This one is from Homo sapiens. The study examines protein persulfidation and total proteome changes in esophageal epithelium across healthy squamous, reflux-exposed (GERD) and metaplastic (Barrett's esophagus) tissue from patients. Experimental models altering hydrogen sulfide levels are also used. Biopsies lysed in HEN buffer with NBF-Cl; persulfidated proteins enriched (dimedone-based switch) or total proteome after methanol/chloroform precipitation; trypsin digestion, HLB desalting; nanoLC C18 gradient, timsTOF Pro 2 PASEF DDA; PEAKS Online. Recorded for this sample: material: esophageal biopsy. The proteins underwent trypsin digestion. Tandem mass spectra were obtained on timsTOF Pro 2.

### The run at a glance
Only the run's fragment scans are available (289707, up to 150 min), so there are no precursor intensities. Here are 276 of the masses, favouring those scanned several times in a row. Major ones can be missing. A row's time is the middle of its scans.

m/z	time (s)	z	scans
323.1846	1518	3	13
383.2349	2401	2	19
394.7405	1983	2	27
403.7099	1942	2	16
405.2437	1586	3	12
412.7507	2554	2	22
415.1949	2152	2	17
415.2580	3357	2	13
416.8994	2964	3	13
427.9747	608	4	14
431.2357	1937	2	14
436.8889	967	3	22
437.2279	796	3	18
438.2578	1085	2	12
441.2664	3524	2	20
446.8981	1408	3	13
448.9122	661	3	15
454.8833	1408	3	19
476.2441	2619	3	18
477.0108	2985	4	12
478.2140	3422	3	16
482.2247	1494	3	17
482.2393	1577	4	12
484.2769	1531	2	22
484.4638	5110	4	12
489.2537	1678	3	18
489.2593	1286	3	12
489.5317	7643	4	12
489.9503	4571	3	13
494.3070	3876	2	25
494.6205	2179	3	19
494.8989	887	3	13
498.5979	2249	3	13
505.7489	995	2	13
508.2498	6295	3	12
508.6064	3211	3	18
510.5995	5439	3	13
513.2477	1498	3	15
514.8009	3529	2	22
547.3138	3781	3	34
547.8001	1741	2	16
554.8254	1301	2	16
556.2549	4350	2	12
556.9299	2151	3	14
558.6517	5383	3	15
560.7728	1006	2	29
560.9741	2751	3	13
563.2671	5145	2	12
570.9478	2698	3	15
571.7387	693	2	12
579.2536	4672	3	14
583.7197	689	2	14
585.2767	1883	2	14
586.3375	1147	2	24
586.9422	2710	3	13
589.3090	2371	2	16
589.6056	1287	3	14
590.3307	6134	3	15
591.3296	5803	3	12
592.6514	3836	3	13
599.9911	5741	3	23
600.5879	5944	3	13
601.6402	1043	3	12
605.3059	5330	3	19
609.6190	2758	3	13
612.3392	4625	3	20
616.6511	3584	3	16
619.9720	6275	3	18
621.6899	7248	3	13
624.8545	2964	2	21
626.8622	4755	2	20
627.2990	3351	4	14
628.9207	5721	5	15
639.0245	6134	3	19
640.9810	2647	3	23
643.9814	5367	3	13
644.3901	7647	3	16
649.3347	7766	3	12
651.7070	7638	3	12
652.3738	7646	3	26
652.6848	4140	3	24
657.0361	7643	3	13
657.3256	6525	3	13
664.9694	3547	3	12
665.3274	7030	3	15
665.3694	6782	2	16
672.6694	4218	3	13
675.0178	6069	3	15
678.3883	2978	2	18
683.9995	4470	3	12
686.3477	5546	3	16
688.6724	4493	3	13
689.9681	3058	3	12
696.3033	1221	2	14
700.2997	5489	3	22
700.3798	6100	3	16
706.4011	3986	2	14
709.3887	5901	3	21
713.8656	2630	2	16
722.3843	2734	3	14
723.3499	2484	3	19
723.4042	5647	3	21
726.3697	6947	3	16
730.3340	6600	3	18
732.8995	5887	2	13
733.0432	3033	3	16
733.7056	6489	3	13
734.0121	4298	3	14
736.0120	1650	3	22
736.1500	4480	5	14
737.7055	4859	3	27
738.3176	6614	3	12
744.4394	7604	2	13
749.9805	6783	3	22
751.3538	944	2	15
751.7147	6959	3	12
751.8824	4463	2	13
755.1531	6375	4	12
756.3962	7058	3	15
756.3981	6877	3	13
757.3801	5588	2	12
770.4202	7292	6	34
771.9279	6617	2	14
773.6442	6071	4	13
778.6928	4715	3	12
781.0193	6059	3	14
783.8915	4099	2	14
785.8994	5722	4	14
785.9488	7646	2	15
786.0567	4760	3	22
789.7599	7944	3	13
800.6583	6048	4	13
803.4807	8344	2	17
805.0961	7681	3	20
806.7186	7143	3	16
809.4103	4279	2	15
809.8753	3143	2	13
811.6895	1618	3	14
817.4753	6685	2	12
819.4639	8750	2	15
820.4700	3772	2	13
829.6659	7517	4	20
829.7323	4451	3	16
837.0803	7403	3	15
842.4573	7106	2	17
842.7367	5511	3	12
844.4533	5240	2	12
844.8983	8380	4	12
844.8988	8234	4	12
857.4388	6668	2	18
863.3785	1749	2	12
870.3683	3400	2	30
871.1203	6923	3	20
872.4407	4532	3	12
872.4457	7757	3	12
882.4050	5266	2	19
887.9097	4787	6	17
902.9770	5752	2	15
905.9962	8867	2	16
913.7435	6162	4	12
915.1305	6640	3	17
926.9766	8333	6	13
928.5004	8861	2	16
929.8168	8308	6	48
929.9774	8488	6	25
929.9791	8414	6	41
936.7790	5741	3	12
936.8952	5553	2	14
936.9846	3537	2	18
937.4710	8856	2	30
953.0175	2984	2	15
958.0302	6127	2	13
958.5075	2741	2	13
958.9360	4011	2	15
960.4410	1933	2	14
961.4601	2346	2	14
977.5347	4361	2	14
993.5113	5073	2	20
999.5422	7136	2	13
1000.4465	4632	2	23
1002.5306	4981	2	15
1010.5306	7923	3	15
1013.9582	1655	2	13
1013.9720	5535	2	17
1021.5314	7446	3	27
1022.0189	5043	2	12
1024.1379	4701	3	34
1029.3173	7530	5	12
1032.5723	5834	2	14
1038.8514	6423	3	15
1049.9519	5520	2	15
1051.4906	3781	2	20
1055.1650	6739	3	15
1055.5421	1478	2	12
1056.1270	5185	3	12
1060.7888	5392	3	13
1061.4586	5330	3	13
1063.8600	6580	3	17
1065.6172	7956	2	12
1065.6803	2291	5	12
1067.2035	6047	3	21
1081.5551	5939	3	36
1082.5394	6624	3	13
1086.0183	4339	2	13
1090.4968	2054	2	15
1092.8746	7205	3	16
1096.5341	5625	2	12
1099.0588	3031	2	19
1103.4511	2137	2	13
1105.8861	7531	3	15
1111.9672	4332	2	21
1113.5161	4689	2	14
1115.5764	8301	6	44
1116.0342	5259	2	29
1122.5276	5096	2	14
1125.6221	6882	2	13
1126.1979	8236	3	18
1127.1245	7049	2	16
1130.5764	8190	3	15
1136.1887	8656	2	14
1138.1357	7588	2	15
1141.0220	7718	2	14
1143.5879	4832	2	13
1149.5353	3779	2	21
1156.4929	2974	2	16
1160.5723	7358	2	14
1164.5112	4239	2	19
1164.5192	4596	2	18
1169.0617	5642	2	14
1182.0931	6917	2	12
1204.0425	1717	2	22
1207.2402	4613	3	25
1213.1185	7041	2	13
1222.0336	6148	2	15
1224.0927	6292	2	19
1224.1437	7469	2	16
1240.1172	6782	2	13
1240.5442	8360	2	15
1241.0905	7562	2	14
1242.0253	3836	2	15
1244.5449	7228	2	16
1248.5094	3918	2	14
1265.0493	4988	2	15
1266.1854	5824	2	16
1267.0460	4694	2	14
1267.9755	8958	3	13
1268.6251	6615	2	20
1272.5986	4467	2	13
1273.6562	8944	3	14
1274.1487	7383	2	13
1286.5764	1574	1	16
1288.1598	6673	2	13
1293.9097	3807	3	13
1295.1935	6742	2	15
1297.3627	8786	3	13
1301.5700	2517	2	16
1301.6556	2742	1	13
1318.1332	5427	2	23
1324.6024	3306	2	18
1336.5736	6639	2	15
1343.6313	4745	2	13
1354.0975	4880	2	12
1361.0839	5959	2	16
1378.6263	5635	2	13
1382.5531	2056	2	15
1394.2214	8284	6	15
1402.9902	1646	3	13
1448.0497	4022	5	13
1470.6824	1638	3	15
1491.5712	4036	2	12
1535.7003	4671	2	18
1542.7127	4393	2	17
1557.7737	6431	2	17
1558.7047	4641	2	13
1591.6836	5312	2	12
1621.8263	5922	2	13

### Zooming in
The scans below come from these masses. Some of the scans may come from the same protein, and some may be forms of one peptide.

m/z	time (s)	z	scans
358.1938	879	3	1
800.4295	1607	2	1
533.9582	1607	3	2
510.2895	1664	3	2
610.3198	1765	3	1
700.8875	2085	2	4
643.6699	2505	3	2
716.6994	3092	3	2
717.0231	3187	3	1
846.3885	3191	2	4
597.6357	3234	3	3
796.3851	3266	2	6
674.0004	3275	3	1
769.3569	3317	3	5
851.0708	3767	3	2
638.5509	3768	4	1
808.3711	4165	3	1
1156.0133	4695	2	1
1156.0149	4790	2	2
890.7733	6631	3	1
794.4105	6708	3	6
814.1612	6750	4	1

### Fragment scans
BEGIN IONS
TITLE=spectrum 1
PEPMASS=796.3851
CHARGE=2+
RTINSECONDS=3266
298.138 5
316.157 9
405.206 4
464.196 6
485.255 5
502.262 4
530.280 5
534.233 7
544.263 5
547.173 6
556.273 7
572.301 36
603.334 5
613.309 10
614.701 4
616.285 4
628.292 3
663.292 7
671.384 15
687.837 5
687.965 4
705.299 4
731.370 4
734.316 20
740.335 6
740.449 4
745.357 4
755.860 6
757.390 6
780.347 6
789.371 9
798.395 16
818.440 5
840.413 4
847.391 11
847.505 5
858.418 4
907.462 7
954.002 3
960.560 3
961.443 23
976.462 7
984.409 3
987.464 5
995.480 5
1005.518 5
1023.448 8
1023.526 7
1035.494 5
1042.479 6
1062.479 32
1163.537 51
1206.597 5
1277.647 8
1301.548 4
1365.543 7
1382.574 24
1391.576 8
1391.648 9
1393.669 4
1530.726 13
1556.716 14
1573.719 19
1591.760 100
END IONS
Ion assignments:
y3 405.206
y4 534.233
y5 663.292
y6 734.316
y7 847.391
y8 961.443
y9 1062.479
y10 1163.537
y12 1391.648
b5 530.280
b3-H2O 298.138
b6-H2O 613.309
prec 1591.760
Match: ISDLTTNLAEEEEK
Confidence: secure
Other candidates: none

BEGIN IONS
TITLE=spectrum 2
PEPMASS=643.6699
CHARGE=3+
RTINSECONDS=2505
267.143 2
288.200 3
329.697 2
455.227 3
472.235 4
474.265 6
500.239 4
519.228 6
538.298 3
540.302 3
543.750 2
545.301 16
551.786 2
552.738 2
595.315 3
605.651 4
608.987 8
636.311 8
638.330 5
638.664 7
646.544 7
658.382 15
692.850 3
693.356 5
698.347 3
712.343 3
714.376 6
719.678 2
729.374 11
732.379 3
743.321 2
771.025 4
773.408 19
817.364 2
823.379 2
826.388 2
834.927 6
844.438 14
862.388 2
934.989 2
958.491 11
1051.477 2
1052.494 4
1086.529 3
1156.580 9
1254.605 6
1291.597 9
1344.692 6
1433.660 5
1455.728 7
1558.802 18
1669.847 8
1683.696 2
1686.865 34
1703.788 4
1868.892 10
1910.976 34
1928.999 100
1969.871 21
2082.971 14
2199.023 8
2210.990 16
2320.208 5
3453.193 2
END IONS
Ion assignments:
y2 288.200
y4 474.265
y5 545.301
y6 658.382
y6++ 329.697
y7 773.408
y8 844.438
y9 958.491
y12 1344.692
y13++ 729.374
y14 1558.802
y15 1686.865
y16+++ 605.651
b6 714.376
b10 1156.580
b11++ 636.311
b12++ 692.850
b13 1455.728
y15-NH3 1669.847
y15-H2O++ 834.927
b4-NH3 455.227
b11-NH3 1254.605
prec 1928.999
internal-QTLE 472.235
Match: NKQTLEKENADLAGELR
Confidence: secure
Other candidates: none

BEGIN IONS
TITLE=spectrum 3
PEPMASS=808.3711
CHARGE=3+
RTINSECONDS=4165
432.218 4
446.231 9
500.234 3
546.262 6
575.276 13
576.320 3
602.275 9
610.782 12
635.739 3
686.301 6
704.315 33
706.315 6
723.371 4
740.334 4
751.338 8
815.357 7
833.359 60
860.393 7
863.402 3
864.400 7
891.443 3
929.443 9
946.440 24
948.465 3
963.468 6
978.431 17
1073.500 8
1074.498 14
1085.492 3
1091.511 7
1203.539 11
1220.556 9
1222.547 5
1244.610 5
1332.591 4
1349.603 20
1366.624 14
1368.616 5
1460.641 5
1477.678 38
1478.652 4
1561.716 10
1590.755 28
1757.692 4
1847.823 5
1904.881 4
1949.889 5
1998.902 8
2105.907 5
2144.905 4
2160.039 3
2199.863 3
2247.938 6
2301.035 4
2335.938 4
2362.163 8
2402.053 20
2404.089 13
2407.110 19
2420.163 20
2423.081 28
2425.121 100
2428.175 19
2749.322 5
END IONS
Ion assignments:
y4 446.231
y5 575.276
y6 704.315
y7 833.359
y8 946.440
y9 1074.498
y10 1203.539
y10++ 602.275
y11 1332.591
b7 863.402
b8 978.431
b9 1091.511
b9++ 546.262
b10 1220.556
b10++ 610.782
b11 1349.603
b13 1590.755
b14++ 860.393
y6-H2O 686.301
y7-H2O 815.357
b9-H2O 1073.500
b12-NH3 1460.641
prec 2423.081
internal-LEEQ 500.234
Match: KM[+15.9949]AQQM[+15.9949]LDLEEQLEEEEAAR
Confidence: secure
Other candidates: none

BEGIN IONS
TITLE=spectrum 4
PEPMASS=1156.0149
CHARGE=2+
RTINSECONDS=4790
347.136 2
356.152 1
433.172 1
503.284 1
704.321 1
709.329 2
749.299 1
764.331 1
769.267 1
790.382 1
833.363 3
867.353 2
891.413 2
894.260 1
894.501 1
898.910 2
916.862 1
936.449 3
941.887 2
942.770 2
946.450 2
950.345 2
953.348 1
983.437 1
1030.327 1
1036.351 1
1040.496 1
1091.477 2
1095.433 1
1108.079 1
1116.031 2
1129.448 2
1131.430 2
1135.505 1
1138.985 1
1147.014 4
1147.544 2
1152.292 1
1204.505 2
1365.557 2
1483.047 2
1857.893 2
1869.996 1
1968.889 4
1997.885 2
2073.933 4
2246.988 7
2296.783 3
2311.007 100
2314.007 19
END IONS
Ion assignments:
y6 704.321
y7 833.363
y8 946.450
b3 347.136
b11 1365.557
prec-H2O++ 1147.014
prec 2311.007
Match: M[+15.9949]AQQM[+31.9898]LDLEEQLEEEEAAR
Confidence: outside chance
Other candidates: none

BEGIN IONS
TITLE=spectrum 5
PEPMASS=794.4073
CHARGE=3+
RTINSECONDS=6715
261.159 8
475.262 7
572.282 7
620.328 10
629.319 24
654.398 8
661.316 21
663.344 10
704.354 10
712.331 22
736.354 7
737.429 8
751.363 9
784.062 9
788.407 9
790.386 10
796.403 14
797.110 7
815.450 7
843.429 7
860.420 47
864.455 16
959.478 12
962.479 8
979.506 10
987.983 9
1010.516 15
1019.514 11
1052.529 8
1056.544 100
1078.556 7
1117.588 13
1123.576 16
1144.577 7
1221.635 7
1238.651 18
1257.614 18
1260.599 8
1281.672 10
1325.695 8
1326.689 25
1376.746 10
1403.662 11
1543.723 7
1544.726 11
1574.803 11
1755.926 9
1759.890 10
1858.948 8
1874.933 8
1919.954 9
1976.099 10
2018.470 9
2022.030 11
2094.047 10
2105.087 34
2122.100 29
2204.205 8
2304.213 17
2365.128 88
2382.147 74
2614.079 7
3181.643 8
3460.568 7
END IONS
Ion assignments:
y4 475.262
y6 661.316
y8 860.420
y9 959.478
y10 1056.544
y11++ 572.282
y12 1257.614
y12++ 629.319
y16 1759.890
y17 1874.933
y20++ 1117.588
b2 261.159
b7 864.455
b10 1238.651
b11 1325.695
b11++ 663.344
y19-NH3++ 1052.529
b10-NH3 1221.635
b14-H2O 1574.803
prec-H2O+++ 788.407
Match: FLFVDKNFINSPVAQADWAAK
Confidence: secure
Other candidates: none

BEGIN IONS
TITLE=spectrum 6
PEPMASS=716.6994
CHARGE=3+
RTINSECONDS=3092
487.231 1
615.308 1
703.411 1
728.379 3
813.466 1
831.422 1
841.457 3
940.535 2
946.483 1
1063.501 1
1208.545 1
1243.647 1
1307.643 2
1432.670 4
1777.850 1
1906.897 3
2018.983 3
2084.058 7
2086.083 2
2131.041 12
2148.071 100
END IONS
Ion assignments:
y6 703.411
y8 946.483
y10 1208.545
y11 1307.643
y15 1777.850
y16 1906.897
b5 615.308
b6 728.379
b7 841.457
b8 940.535
y7-H2O 813.466
prec 2148.071
Match: KLEDEILVM[+15.9949]DDQNNKLSK
Confidence: probable
Other candidates: none

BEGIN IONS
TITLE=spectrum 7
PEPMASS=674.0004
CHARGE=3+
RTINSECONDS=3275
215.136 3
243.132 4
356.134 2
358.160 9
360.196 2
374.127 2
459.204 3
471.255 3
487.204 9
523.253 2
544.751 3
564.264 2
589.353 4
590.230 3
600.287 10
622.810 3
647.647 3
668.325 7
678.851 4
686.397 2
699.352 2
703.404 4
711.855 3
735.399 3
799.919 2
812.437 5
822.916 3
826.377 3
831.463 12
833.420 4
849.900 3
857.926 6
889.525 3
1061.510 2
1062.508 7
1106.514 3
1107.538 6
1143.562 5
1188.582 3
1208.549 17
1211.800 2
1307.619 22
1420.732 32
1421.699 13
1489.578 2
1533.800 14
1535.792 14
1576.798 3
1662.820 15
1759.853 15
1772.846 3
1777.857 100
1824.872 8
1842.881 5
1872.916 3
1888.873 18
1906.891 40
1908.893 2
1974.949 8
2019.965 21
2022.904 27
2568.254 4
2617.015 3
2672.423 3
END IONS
Compared with scan 6, the neutral mass is about 128.10 Da lighter. Shared peaks include that scan's y6, y10, y11, y15 and y16. Shifted by that mass: that scan's b5 to 487.204 (b4 here), b6 to 600.287 (b5 here), b8 to 812.437 (b7 here).
Ion assignments:
y5 589.353
y6 703.404
y7 831.463
y9 1061.510
y10 1208.549
y11 1307.619
y13 1533.800
y14 1662.820
y15 1777.857
y16 1906.891
b2 243.132
b3 358.160
b4 487.204
b5 600.287
b7 812.437
y14-H2O++ 822.916
y15-H2O 1759.853
y16-H2O 1888.873
a2 215.136
a4 459.204
prec-NH3+++ 668.325
internal-LVM[+15.9949] 360.196
Match: LEDEILVM[+15.9949]DDQNNKLSK
Confidence: secure
Other candidates: none

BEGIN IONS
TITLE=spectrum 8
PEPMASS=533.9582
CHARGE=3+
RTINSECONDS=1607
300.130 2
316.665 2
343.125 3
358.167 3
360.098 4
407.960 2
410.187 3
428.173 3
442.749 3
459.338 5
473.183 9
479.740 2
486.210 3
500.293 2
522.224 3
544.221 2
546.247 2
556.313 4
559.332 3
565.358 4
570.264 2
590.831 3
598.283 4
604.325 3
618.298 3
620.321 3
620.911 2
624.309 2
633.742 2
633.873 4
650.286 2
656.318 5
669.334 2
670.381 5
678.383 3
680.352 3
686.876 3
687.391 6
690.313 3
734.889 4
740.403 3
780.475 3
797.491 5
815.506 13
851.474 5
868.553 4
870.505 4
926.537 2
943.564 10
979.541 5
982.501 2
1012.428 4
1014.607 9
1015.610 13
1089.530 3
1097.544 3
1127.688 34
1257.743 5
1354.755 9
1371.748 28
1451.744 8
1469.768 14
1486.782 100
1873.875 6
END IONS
Ion assignments:
y7 815.506
y8 943.564
y9 1014.607
y10 1127.688
y12 1371.748
y13 1486.782
b4 473.183
y6-NH3 670.381
y8-NH3 926.537
y12-NH3 1354.755
y13-NH3 1469.768
y13-H2O++ 734.889
b11-NH3++ 598.283
internal-NNA 300.130
Match: LDDEIAQKNNALKK
Confidence: secure
Other candidates: none

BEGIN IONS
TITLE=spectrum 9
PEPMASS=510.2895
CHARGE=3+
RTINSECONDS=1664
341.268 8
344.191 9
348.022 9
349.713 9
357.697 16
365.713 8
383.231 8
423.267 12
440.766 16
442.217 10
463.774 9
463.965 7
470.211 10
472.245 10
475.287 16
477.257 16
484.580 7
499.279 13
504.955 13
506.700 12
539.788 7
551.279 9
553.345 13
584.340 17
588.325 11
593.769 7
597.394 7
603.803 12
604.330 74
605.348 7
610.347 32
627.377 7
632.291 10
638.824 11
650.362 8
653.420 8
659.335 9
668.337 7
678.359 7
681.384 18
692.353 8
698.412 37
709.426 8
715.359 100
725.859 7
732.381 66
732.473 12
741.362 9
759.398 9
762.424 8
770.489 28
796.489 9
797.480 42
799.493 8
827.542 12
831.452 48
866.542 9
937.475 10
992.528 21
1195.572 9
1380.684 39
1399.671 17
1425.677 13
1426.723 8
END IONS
Ion assignments:
y4 475.287
y5 604.330
y6 732.381
y7 831.452
b6 698.412
b6++ 349.713
b7 797.480
b10++ 584.340
y3-H2O 344.191
y6-NH3 715.359
y6-H2O++ 357.697
b5-NH3 553.345
b6-NH3 681.384
Match: KKLEAQVQELQSK
Confidence: probable
Other candidates: none

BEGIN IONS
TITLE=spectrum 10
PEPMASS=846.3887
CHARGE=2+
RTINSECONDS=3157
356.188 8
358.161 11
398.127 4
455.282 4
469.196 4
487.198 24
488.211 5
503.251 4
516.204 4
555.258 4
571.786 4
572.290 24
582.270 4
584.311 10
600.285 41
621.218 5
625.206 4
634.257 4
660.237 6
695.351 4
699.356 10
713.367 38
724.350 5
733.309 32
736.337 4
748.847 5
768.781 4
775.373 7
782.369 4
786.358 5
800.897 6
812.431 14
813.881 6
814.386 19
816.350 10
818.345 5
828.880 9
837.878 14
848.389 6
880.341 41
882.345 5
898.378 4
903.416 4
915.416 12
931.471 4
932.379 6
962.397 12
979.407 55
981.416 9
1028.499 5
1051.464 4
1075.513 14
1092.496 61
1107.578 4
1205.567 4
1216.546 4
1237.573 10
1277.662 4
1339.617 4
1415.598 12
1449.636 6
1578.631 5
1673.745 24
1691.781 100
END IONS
Relative to scan 7, this peptide measures about 328.22 Da lighter. Shared peaks include scan 7's b3, b4, b5 and b7. Moved by the same mass: scan 7's y7 to 503.251 (y4 here), y9 to 733.309 (y6 here), y10 to 880.341 (y7 here), y11 to 979.407 (y8 here), y13 to 1205.567 (y10 here).
Ion assignments:
y4 503.251
y6 733.309
y7 880.341
y8 979.407
y9 1092.496
y10 1205.567
y12 1449.636
b3 358.161
b4 487.198
b5 600.285
b6 713.367
b7 812.431
y8-CH4SO 915.416
y8-NH3 962.397
y9-CH4SO 1028.499
b4-H2O 469.196
b5-H2O 582.270
b6-H2O 695.351
a5 572.290
prec-CH4SO++ 814.386
prec-NH3++ 837.878
internal-EILV 455.282
Match: LEDEILVM[+15.9949]DDQNNK
Confidence: secure
Other candidates: none

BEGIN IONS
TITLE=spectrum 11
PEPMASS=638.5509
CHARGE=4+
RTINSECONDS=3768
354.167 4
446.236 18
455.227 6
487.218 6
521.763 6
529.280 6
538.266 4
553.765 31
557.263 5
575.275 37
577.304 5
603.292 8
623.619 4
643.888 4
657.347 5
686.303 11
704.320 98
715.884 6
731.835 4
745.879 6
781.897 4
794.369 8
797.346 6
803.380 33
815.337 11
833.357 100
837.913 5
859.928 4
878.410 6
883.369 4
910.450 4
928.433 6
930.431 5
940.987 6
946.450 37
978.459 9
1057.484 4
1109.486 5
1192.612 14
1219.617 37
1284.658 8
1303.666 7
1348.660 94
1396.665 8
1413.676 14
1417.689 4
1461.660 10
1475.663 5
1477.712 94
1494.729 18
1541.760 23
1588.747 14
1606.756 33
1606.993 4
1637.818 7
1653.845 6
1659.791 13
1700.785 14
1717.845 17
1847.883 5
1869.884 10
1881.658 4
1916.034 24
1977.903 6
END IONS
Compared with scan 3, the neutral mass is about 128.08 Da heavier. The peaks in common include that scan's y4, y5, y6, y7 and y8. Shifted by that mass: scan 3's b9 to 1219.617 (b10 here), b10 to 1348.660 (b11 here), b11 to 1477.712 (b12 here).
Ion assignments:
y4 446.236
y5 575.275
y6 704.320
y7 833.357
y8 946.450
b7 878.410
b9++ 553.765
b10 1219.617
b11 1348.660
b12 1477.712
b13++ 803.380
b14++ 859.928
b15 1847.883
y5-H2O 557.263
y6-H2O 686.303
y7-H2O 815.337
y8-H2O 928.433
y9-NH3 1057.484
b11-CH4SO 1284.658
b13-CH4SO 1541.760
b13-NH3 1588.747
b13-H2O++ 794.369
b18-NH3++ 1109.486
Match: KKM[+15.9949]AQQM[+15.9949]LDLEEQLEEEEAAR
Confidence: secure
Other candidates: none

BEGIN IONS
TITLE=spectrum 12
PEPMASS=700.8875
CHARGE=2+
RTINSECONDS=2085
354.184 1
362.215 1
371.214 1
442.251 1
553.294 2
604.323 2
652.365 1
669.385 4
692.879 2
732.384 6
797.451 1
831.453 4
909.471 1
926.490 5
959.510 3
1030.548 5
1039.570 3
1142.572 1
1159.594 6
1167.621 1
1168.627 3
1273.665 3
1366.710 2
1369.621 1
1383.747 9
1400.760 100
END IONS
Compared with scan 9, this peptide measures about 128.09 Da lighter. Shared peaks include scan 9's y5, y6 and y7. Shifted by that mass: that scan's b7 to 669.385 (b6 here).
Ion assignments:
y5 604.323
y6 732.384
y7 831.453
y8 959.510
y9 1030.548
y10 1159.594
b6 669.385
b7 797.451
b8 926.490
b9 1039.570
b10 1167.621
y10-NH3 1142.572
b5-NH3 553.294
b6-NH3 652.365
b8-NH3 909.471
prec 1400.760
Match: KLEAQVQELQSK
Confidence: secure
Other candidates: none

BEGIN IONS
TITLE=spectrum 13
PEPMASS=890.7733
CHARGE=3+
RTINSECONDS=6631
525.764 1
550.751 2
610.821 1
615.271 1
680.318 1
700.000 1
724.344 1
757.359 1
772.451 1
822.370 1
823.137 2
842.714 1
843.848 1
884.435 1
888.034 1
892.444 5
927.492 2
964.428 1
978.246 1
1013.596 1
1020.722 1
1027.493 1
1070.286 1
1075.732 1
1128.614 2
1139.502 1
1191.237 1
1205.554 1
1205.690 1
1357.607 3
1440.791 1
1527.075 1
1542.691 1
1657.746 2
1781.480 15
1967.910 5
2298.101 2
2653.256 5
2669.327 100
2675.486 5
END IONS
Ion assignments:
y7 772.451
y9 1013.596
y10 1128.614
y13 1440.791
y16++ 927.492
b10++ 550.751
b11++ 615.271
b12 1357.607
b22++ 1205.554
prec-H2O+++ 884.435
prec 2669.327
Match: KLEGDASDFHEQIADLQAQIAELK as its M+1 isotope
Confidence: probable
Other candidates: none

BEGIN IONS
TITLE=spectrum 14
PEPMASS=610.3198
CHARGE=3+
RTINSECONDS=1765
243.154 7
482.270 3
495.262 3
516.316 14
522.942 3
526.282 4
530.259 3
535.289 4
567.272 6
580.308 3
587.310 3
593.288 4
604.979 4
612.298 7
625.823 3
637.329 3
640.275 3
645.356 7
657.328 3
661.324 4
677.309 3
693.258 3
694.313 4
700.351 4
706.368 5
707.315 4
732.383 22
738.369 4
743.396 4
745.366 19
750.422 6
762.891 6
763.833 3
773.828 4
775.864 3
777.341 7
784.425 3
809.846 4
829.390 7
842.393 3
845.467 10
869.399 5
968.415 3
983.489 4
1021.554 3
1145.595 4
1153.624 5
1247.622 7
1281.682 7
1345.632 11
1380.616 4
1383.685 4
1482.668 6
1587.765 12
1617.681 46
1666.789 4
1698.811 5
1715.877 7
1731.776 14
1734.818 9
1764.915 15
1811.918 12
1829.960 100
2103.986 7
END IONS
Ion assignments:
y4 516.316
y5 645.356
y6 732.383
y7 845.467
y11 1345.632
y13 1587.765
y14 1715.877
b6 750.422
b11++ 657.328
Match: LKNKHESM[+15.9949]ISELEVR
Confidence: secure
Other candidates: none

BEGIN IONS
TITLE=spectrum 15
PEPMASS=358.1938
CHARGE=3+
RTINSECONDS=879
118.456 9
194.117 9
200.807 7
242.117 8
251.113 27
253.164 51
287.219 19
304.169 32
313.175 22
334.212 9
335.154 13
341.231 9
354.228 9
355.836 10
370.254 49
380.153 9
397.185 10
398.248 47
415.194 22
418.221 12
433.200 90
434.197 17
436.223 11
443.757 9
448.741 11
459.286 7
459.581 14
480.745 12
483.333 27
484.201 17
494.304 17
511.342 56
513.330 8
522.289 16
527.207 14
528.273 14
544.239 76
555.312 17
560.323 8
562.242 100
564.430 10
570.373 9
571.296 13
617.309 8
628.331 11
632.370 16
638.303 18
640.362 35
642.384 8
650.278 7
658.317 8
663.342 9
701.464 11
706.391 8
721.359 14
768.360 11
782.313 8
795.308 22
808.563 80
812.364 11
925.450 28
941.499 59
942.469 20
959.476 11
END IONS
Ion assignments:
y3 433.200
y4 562.242
y7 959.476
b3 398.248
y3-H2O 415.194
b2-NH3 253.164
b4-NH3 494.304
a3 370.254
Match: LRQLEEER
Confidence: secure
Other candidates: none

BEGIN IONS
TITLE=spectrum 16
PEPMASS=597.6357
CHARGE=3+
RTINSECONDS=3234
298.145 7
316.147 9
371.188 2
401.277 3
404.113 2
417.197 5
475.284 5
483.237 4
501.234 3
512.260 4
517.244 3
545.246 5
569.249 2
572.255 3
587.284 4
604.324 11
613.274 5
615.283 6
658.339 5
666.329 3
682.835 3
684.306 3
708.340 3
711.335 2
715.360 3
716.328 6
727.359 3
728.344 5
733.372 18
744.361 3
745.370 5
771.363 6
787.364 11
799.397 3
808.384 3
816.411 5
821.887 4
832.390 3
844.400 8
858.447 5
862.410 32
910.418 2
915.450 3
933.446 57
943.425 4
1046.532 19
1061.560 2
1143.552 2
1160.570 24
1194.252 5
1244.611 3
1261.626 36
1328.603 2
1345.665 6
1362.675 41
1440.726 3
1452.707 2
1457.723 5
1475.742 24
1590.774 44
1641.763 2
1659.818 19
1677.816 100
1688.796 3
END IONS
Against scan 1, this peptide measures about 199.13 Da heavier. Shifted by that mass: that scan's y3 to 604.324 (y5 here), y4 to 733.372 (y6 here), y5 to 862.410 (y7 here), y6 to 933.446 (y8 here), y7 to 1046.532 (y9 here).
Ion assignments:
y4 475.284
y5 604.324
y6 733.372
y7 862.410
y8 933.446
y9 1046.532
y10 1160.570
y11 1261.626
y12 1362.675
y13 1475.742
y14 1590.774
y15 1677.816
b3 316.147
b7 745.370
b8 858.447
b14++ 787.364
y6-H2O 715.360
y6-NH3 716.328
y7-H2O 844.400
y8-H2O 915.450
y10-NH3 1143.552
y11-NH3 1244.611
y12-NH3 1345.665
y13-H2O 1457.723
y15-H2O 1659.818
b3-H2O 298.145
b5-H2O 512.260
b7-H2O 727.359
b7-NH3 728.344
internal-SDLT 417.197
Match: ISDLTTNLAEEEEKAK
Confidence: secure
Other candidates: none

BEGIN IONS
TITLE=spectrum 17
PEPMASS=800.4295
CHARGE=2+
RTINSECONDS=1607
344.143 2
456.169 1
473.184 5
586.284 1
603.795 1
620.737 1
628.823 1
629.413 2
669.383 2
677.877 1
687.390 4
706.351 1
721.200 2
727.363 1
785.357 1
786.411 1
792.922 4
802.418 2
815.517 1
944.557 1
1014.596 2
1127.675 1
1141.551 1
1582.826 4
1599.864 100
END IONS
Same neutral mass as scan 8, in a different charge state and at about the same time. The peaks in common include scan 8's b4, y7, y9 and y10.
Ion assignments:
y7 815.517
y9 1014.596
y10 1127.675
b3 344.143
b4 473.184
b7 785.357
b10 1141.551
y12-NH3++ 677.877
prec 1599.864
Match: LDDEIAQKNNALKK
Confidence: probable
Other candidates: none

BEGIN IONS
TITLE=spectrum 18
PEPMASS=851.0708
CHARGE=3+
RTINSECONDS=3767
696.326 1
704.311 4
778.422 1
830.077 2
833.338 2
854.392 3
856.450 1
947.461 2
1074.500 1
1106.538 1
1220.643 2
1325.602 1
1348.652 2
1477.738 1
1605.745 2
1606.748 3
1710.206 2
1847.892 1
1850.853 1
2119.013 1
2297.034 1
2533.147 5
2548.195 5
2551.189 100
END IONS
Same neutral mass as scan 11, at another charge and at about the same time. Shared peaks include scan 11's b11, b15 and y6.
Ion assignments:
y6 704.311
y9 1074.500
b9 1106.538
b11 1348.652
b13 1605.745
b15 1847.892
prec 2551.189
b13 iso1 1606.748
Match: KKM[+15.9949]AQQM[+15.9949]LDLEEQLEEEEAAR
Confidence: probable
Other candidates: none

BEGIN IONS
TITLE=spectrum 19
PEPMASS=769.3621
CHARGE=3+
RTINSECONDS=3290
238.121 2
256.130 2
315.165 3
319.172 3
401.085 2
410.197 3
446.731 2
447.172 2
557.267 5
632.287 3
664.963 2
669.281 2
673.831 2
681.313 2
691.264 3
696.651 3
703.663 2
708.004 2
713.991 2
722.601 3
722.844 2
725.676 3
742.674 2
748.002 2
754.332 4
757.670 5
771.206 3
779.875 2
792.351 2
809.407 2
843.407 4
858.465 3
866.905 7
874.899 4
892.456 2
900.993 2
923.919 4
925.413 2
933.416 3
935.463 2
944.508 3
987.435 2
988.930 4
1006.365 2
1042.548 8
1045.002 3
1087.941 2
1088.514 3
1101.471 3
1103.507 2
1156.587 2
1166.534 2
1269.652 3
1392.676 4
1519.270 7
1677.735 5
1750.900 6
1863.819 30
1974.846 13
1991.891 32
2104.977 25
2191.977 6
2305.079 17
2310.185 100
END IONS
Ion assignments:
y7 858.465
y10++ 632.287
y12++ 754.332
y14++ 874.899
y15 1863.819
y16 1991.891
y17 2104.977
y18 2191.977
b3 315.165
y15-NH3++ 923.919
y16-NH3 1974.846
y16-H2O++ 987.435
b6-NH3 669.281
Match: NSLQDQLDEEM[+15.9949]EAKQNLER
Confidence: probable
Other candidates: none

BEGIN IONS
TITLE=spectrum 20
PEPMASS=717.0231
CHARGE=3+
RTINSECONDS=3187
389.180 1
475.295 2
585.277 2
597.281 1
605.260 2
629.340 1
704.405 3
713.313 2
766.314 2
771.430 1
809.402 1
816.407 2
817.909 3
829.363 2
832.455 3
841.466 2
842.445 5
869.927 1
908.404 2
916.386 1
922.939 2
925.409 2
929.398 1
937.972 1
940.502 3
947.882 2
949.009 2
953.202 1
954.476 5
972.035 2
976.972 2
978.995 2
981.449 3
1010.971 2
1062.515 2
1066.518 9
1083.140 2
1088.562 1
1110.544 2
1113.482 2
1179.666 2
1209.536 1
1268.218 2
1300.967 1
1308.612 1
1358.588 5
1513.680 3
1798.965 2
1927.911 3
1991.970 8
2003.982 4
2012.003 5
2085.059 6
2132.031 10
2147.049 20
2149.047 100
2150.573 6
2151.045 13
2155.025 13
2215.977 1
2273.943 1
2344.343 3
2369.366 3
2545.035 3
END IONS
Ion assignments:
y6 704.405
y7 832.455
y9 1062.515
y10 1209.536
y11 1308.612
y17++ 1010.971
b7 841.466
y17-NH3 2003.982
y17-CH4SO++ 978.995
b5-H2O 597.281
b14-NH3++ 829.363
Match: KLEDEILVM[+15.9949]DDQNN[+0.9840]KLSK
Confidence: outside chance
Other candidates: KLEDEILVM[+15.9949]DDQN[+0.9840]NKLSK (outside chance)
Positional isomers that this scan does not fully resolve.

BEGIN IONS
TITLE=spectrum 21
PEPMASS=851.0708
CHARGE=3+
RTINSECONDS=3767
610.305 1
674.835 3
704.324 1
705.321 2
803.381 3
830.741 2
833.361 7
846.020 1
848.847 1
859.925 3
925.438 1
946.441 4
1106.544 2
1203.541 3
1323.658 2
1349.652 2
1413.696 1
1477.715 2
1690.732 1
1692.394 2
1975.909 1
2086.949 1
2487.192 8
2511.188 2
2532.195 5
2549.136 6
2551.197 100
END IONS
Same neutral mass as scan 11, in a different charge state and at about the same time. Shared peaks include that scan's b12, b13++, b14++, y6, y7 and y8.
Ion assignments:
y6 704.324
y7 833.361
y8 946.441
y10 1203.541
b9 1106.544
b10++ 610.305
b11++ 674.835
b12 1477.715
b13++ 803.381
b14++ 859.925
b12-CH4SO 1413.696
prec 2551.197
Match: KKM[+15.9949]AQQM[+15.9949]LDLEEQLEEEEAAR
Confidence: probable
Other candidates: none

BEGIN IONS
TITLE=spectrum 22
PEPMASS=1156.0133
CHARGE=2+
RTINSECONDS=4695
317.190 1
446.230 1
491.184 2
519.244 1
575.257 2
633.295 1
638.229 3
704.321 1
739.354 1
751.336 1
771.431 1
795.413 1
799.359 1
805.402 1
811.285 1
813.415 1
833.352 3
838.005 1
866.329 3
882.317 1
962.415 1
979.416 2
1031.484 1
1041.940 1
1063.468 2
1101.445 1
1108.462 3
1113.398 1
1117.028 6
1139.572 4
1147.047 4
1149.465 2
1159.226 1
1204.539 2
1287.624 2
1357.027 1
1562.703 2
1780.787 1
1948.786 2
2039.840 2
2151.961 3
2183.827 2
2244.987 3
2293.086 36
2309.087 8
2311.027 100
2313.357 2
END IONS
Ion assignments:
y3 317.190
y4 446.230
y6 704.321
y7 833.352
b4 491.184
b5 638.229
b7 866.329
b8 979.416
b9 1108.462
Match: M[+31.9898]AQQM[+15.9949]LDLEEQLEEEEAAR
Confidence: uncertain
Other candidates: none

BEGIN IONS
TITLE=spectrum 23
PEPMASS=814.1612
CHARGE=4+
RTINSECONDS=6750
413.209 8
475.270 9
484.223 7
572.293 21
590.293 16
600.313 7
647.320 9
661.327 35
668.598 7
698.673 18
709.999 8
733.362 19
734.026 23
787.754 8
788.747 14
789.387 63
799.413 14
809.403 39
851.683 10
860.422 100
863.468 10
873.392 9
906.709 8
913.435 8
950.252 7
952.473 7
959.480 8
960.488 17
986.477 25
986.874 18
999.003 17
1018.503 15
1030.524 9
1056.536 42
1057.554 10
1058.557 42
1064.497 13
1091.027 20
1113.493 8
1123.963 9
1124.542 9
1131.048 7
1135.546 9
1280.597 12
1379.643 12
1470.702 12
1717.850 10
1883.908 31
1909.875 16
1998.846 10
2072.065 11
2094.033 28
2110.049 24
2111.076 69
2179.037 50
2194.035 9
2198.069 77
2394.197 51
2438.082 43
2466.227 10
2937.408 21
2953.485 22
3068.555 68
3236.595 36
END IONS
Relative to scan 5, the neutral mass is about 872.42 Da heavier. The peaks in common include that scan's y4, y6, y8, y9, y10 and y11++. Moved by the same mass: scan 5's b11 to 2198.069 (b19 here).
Ion assignments:
y4 475.270
y5 590.293
y6 661.327
y7 789.387
y8 860.422
y9 959.480
y10 1056.536
y11++ 572.293
y27 3068.555
b8 873.392
b11 1280.597
b16 1883.908
b17++ 999.003
b19 2198.069
b19+++ 733.362
b21 2394.197
y26-H2O 2937.408
b18-NH3 2094.033
b19-NH3++ 1091.027
Match: GQLSDDEKFLFVDKNFINSPVAQADWAAK
Confidence: probable
Other candidates: none

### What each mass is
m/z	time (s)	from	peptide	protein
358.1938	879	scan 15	LRQLEEER	MYH11
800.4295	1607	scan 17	LDDEIAQKNNALKK	MYH11
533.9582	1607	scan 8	LDDEIAQKNNALKK	MYH11
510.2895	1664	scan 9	KKLEAQVQELQSK	MYH11
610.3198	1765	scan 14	LKNKHESM[+15.9949]ISELEVR	MYH11
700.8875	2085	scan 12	KLEAQVQELQSK	MYH11
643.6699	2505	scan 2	NKQTLEKENADLAGELR	MYH11
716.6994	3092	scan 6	KLEDEILVM[+15.9949]DDQNNKLSK	MYH11
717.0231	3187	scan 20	KLEDEILVM[+15.9949]DDQNN[+0.9840]KLSK (only a guess)	MYH11, if the peptide is right
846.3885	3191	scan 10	LEDEILVM[+15.9949]DDQNNK	MYH11
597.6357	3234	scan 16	ISDLTTNLAEEEEKAK	MYH11
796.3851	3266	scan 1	ISDLTTNLAEEEEK	MYH11
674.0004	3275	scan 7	LEDEILVM[+15.9949]DDQNNKLSK	MYH11
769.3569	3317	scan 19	NSLQDQLDEEM[+15.9949]EAKQNLER	MYH11
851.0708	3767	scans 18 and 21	KKM[+15.9949]AQQM[+15.9949]LDLEEQLEEEEAAR	MYH11
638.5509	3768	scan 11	KKM[+15.9949]AQQM[+15.9949]LDLEEQLEEEEAAR	MYH11
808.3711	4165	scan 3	KM[+15.9949]AQQM[+15.9949]LDLEEQLEEEEAAR	MYH11
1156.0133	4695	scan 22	M[+31.9898]AQQM[+15.9949]LDLEEQLEEEEAAR (only a guess)	MYH11, if the peptide is right
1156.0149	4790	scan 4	M[+15.9949]AQQM[+31.9898]LDLEEQLEEEEAAR (only a guess)	MYH11, if the peptide is right
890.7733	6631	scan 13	KLEGDASDFHEQIADLQAQIAELK as its M+1 isotope	MYH11
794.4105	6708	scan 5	FLFVDKNFINSPVAQADWAAK	MYH11
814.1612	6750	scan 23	GQLSDDEKFLFVDKNFINSPVAQADWAAK	MYH11

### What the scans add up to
- Scans 1, 2, 3, 5, 6, 7, 8, 9, 10, 11, 12, 13, 14, 15, 16, 17, 18, 19, 21 and 23: 17 peptides of Myosin-11 (MYH11, P35749). These scans cover residues 5-33, 946-966, 982-999, 1008-1023, 1028-1042, 1059-1082, 1099-1112, 1225-1241, 1255-1267 and 1338-1364 of its 1972 residues. Scans 4, 20 and 22 may belong here too.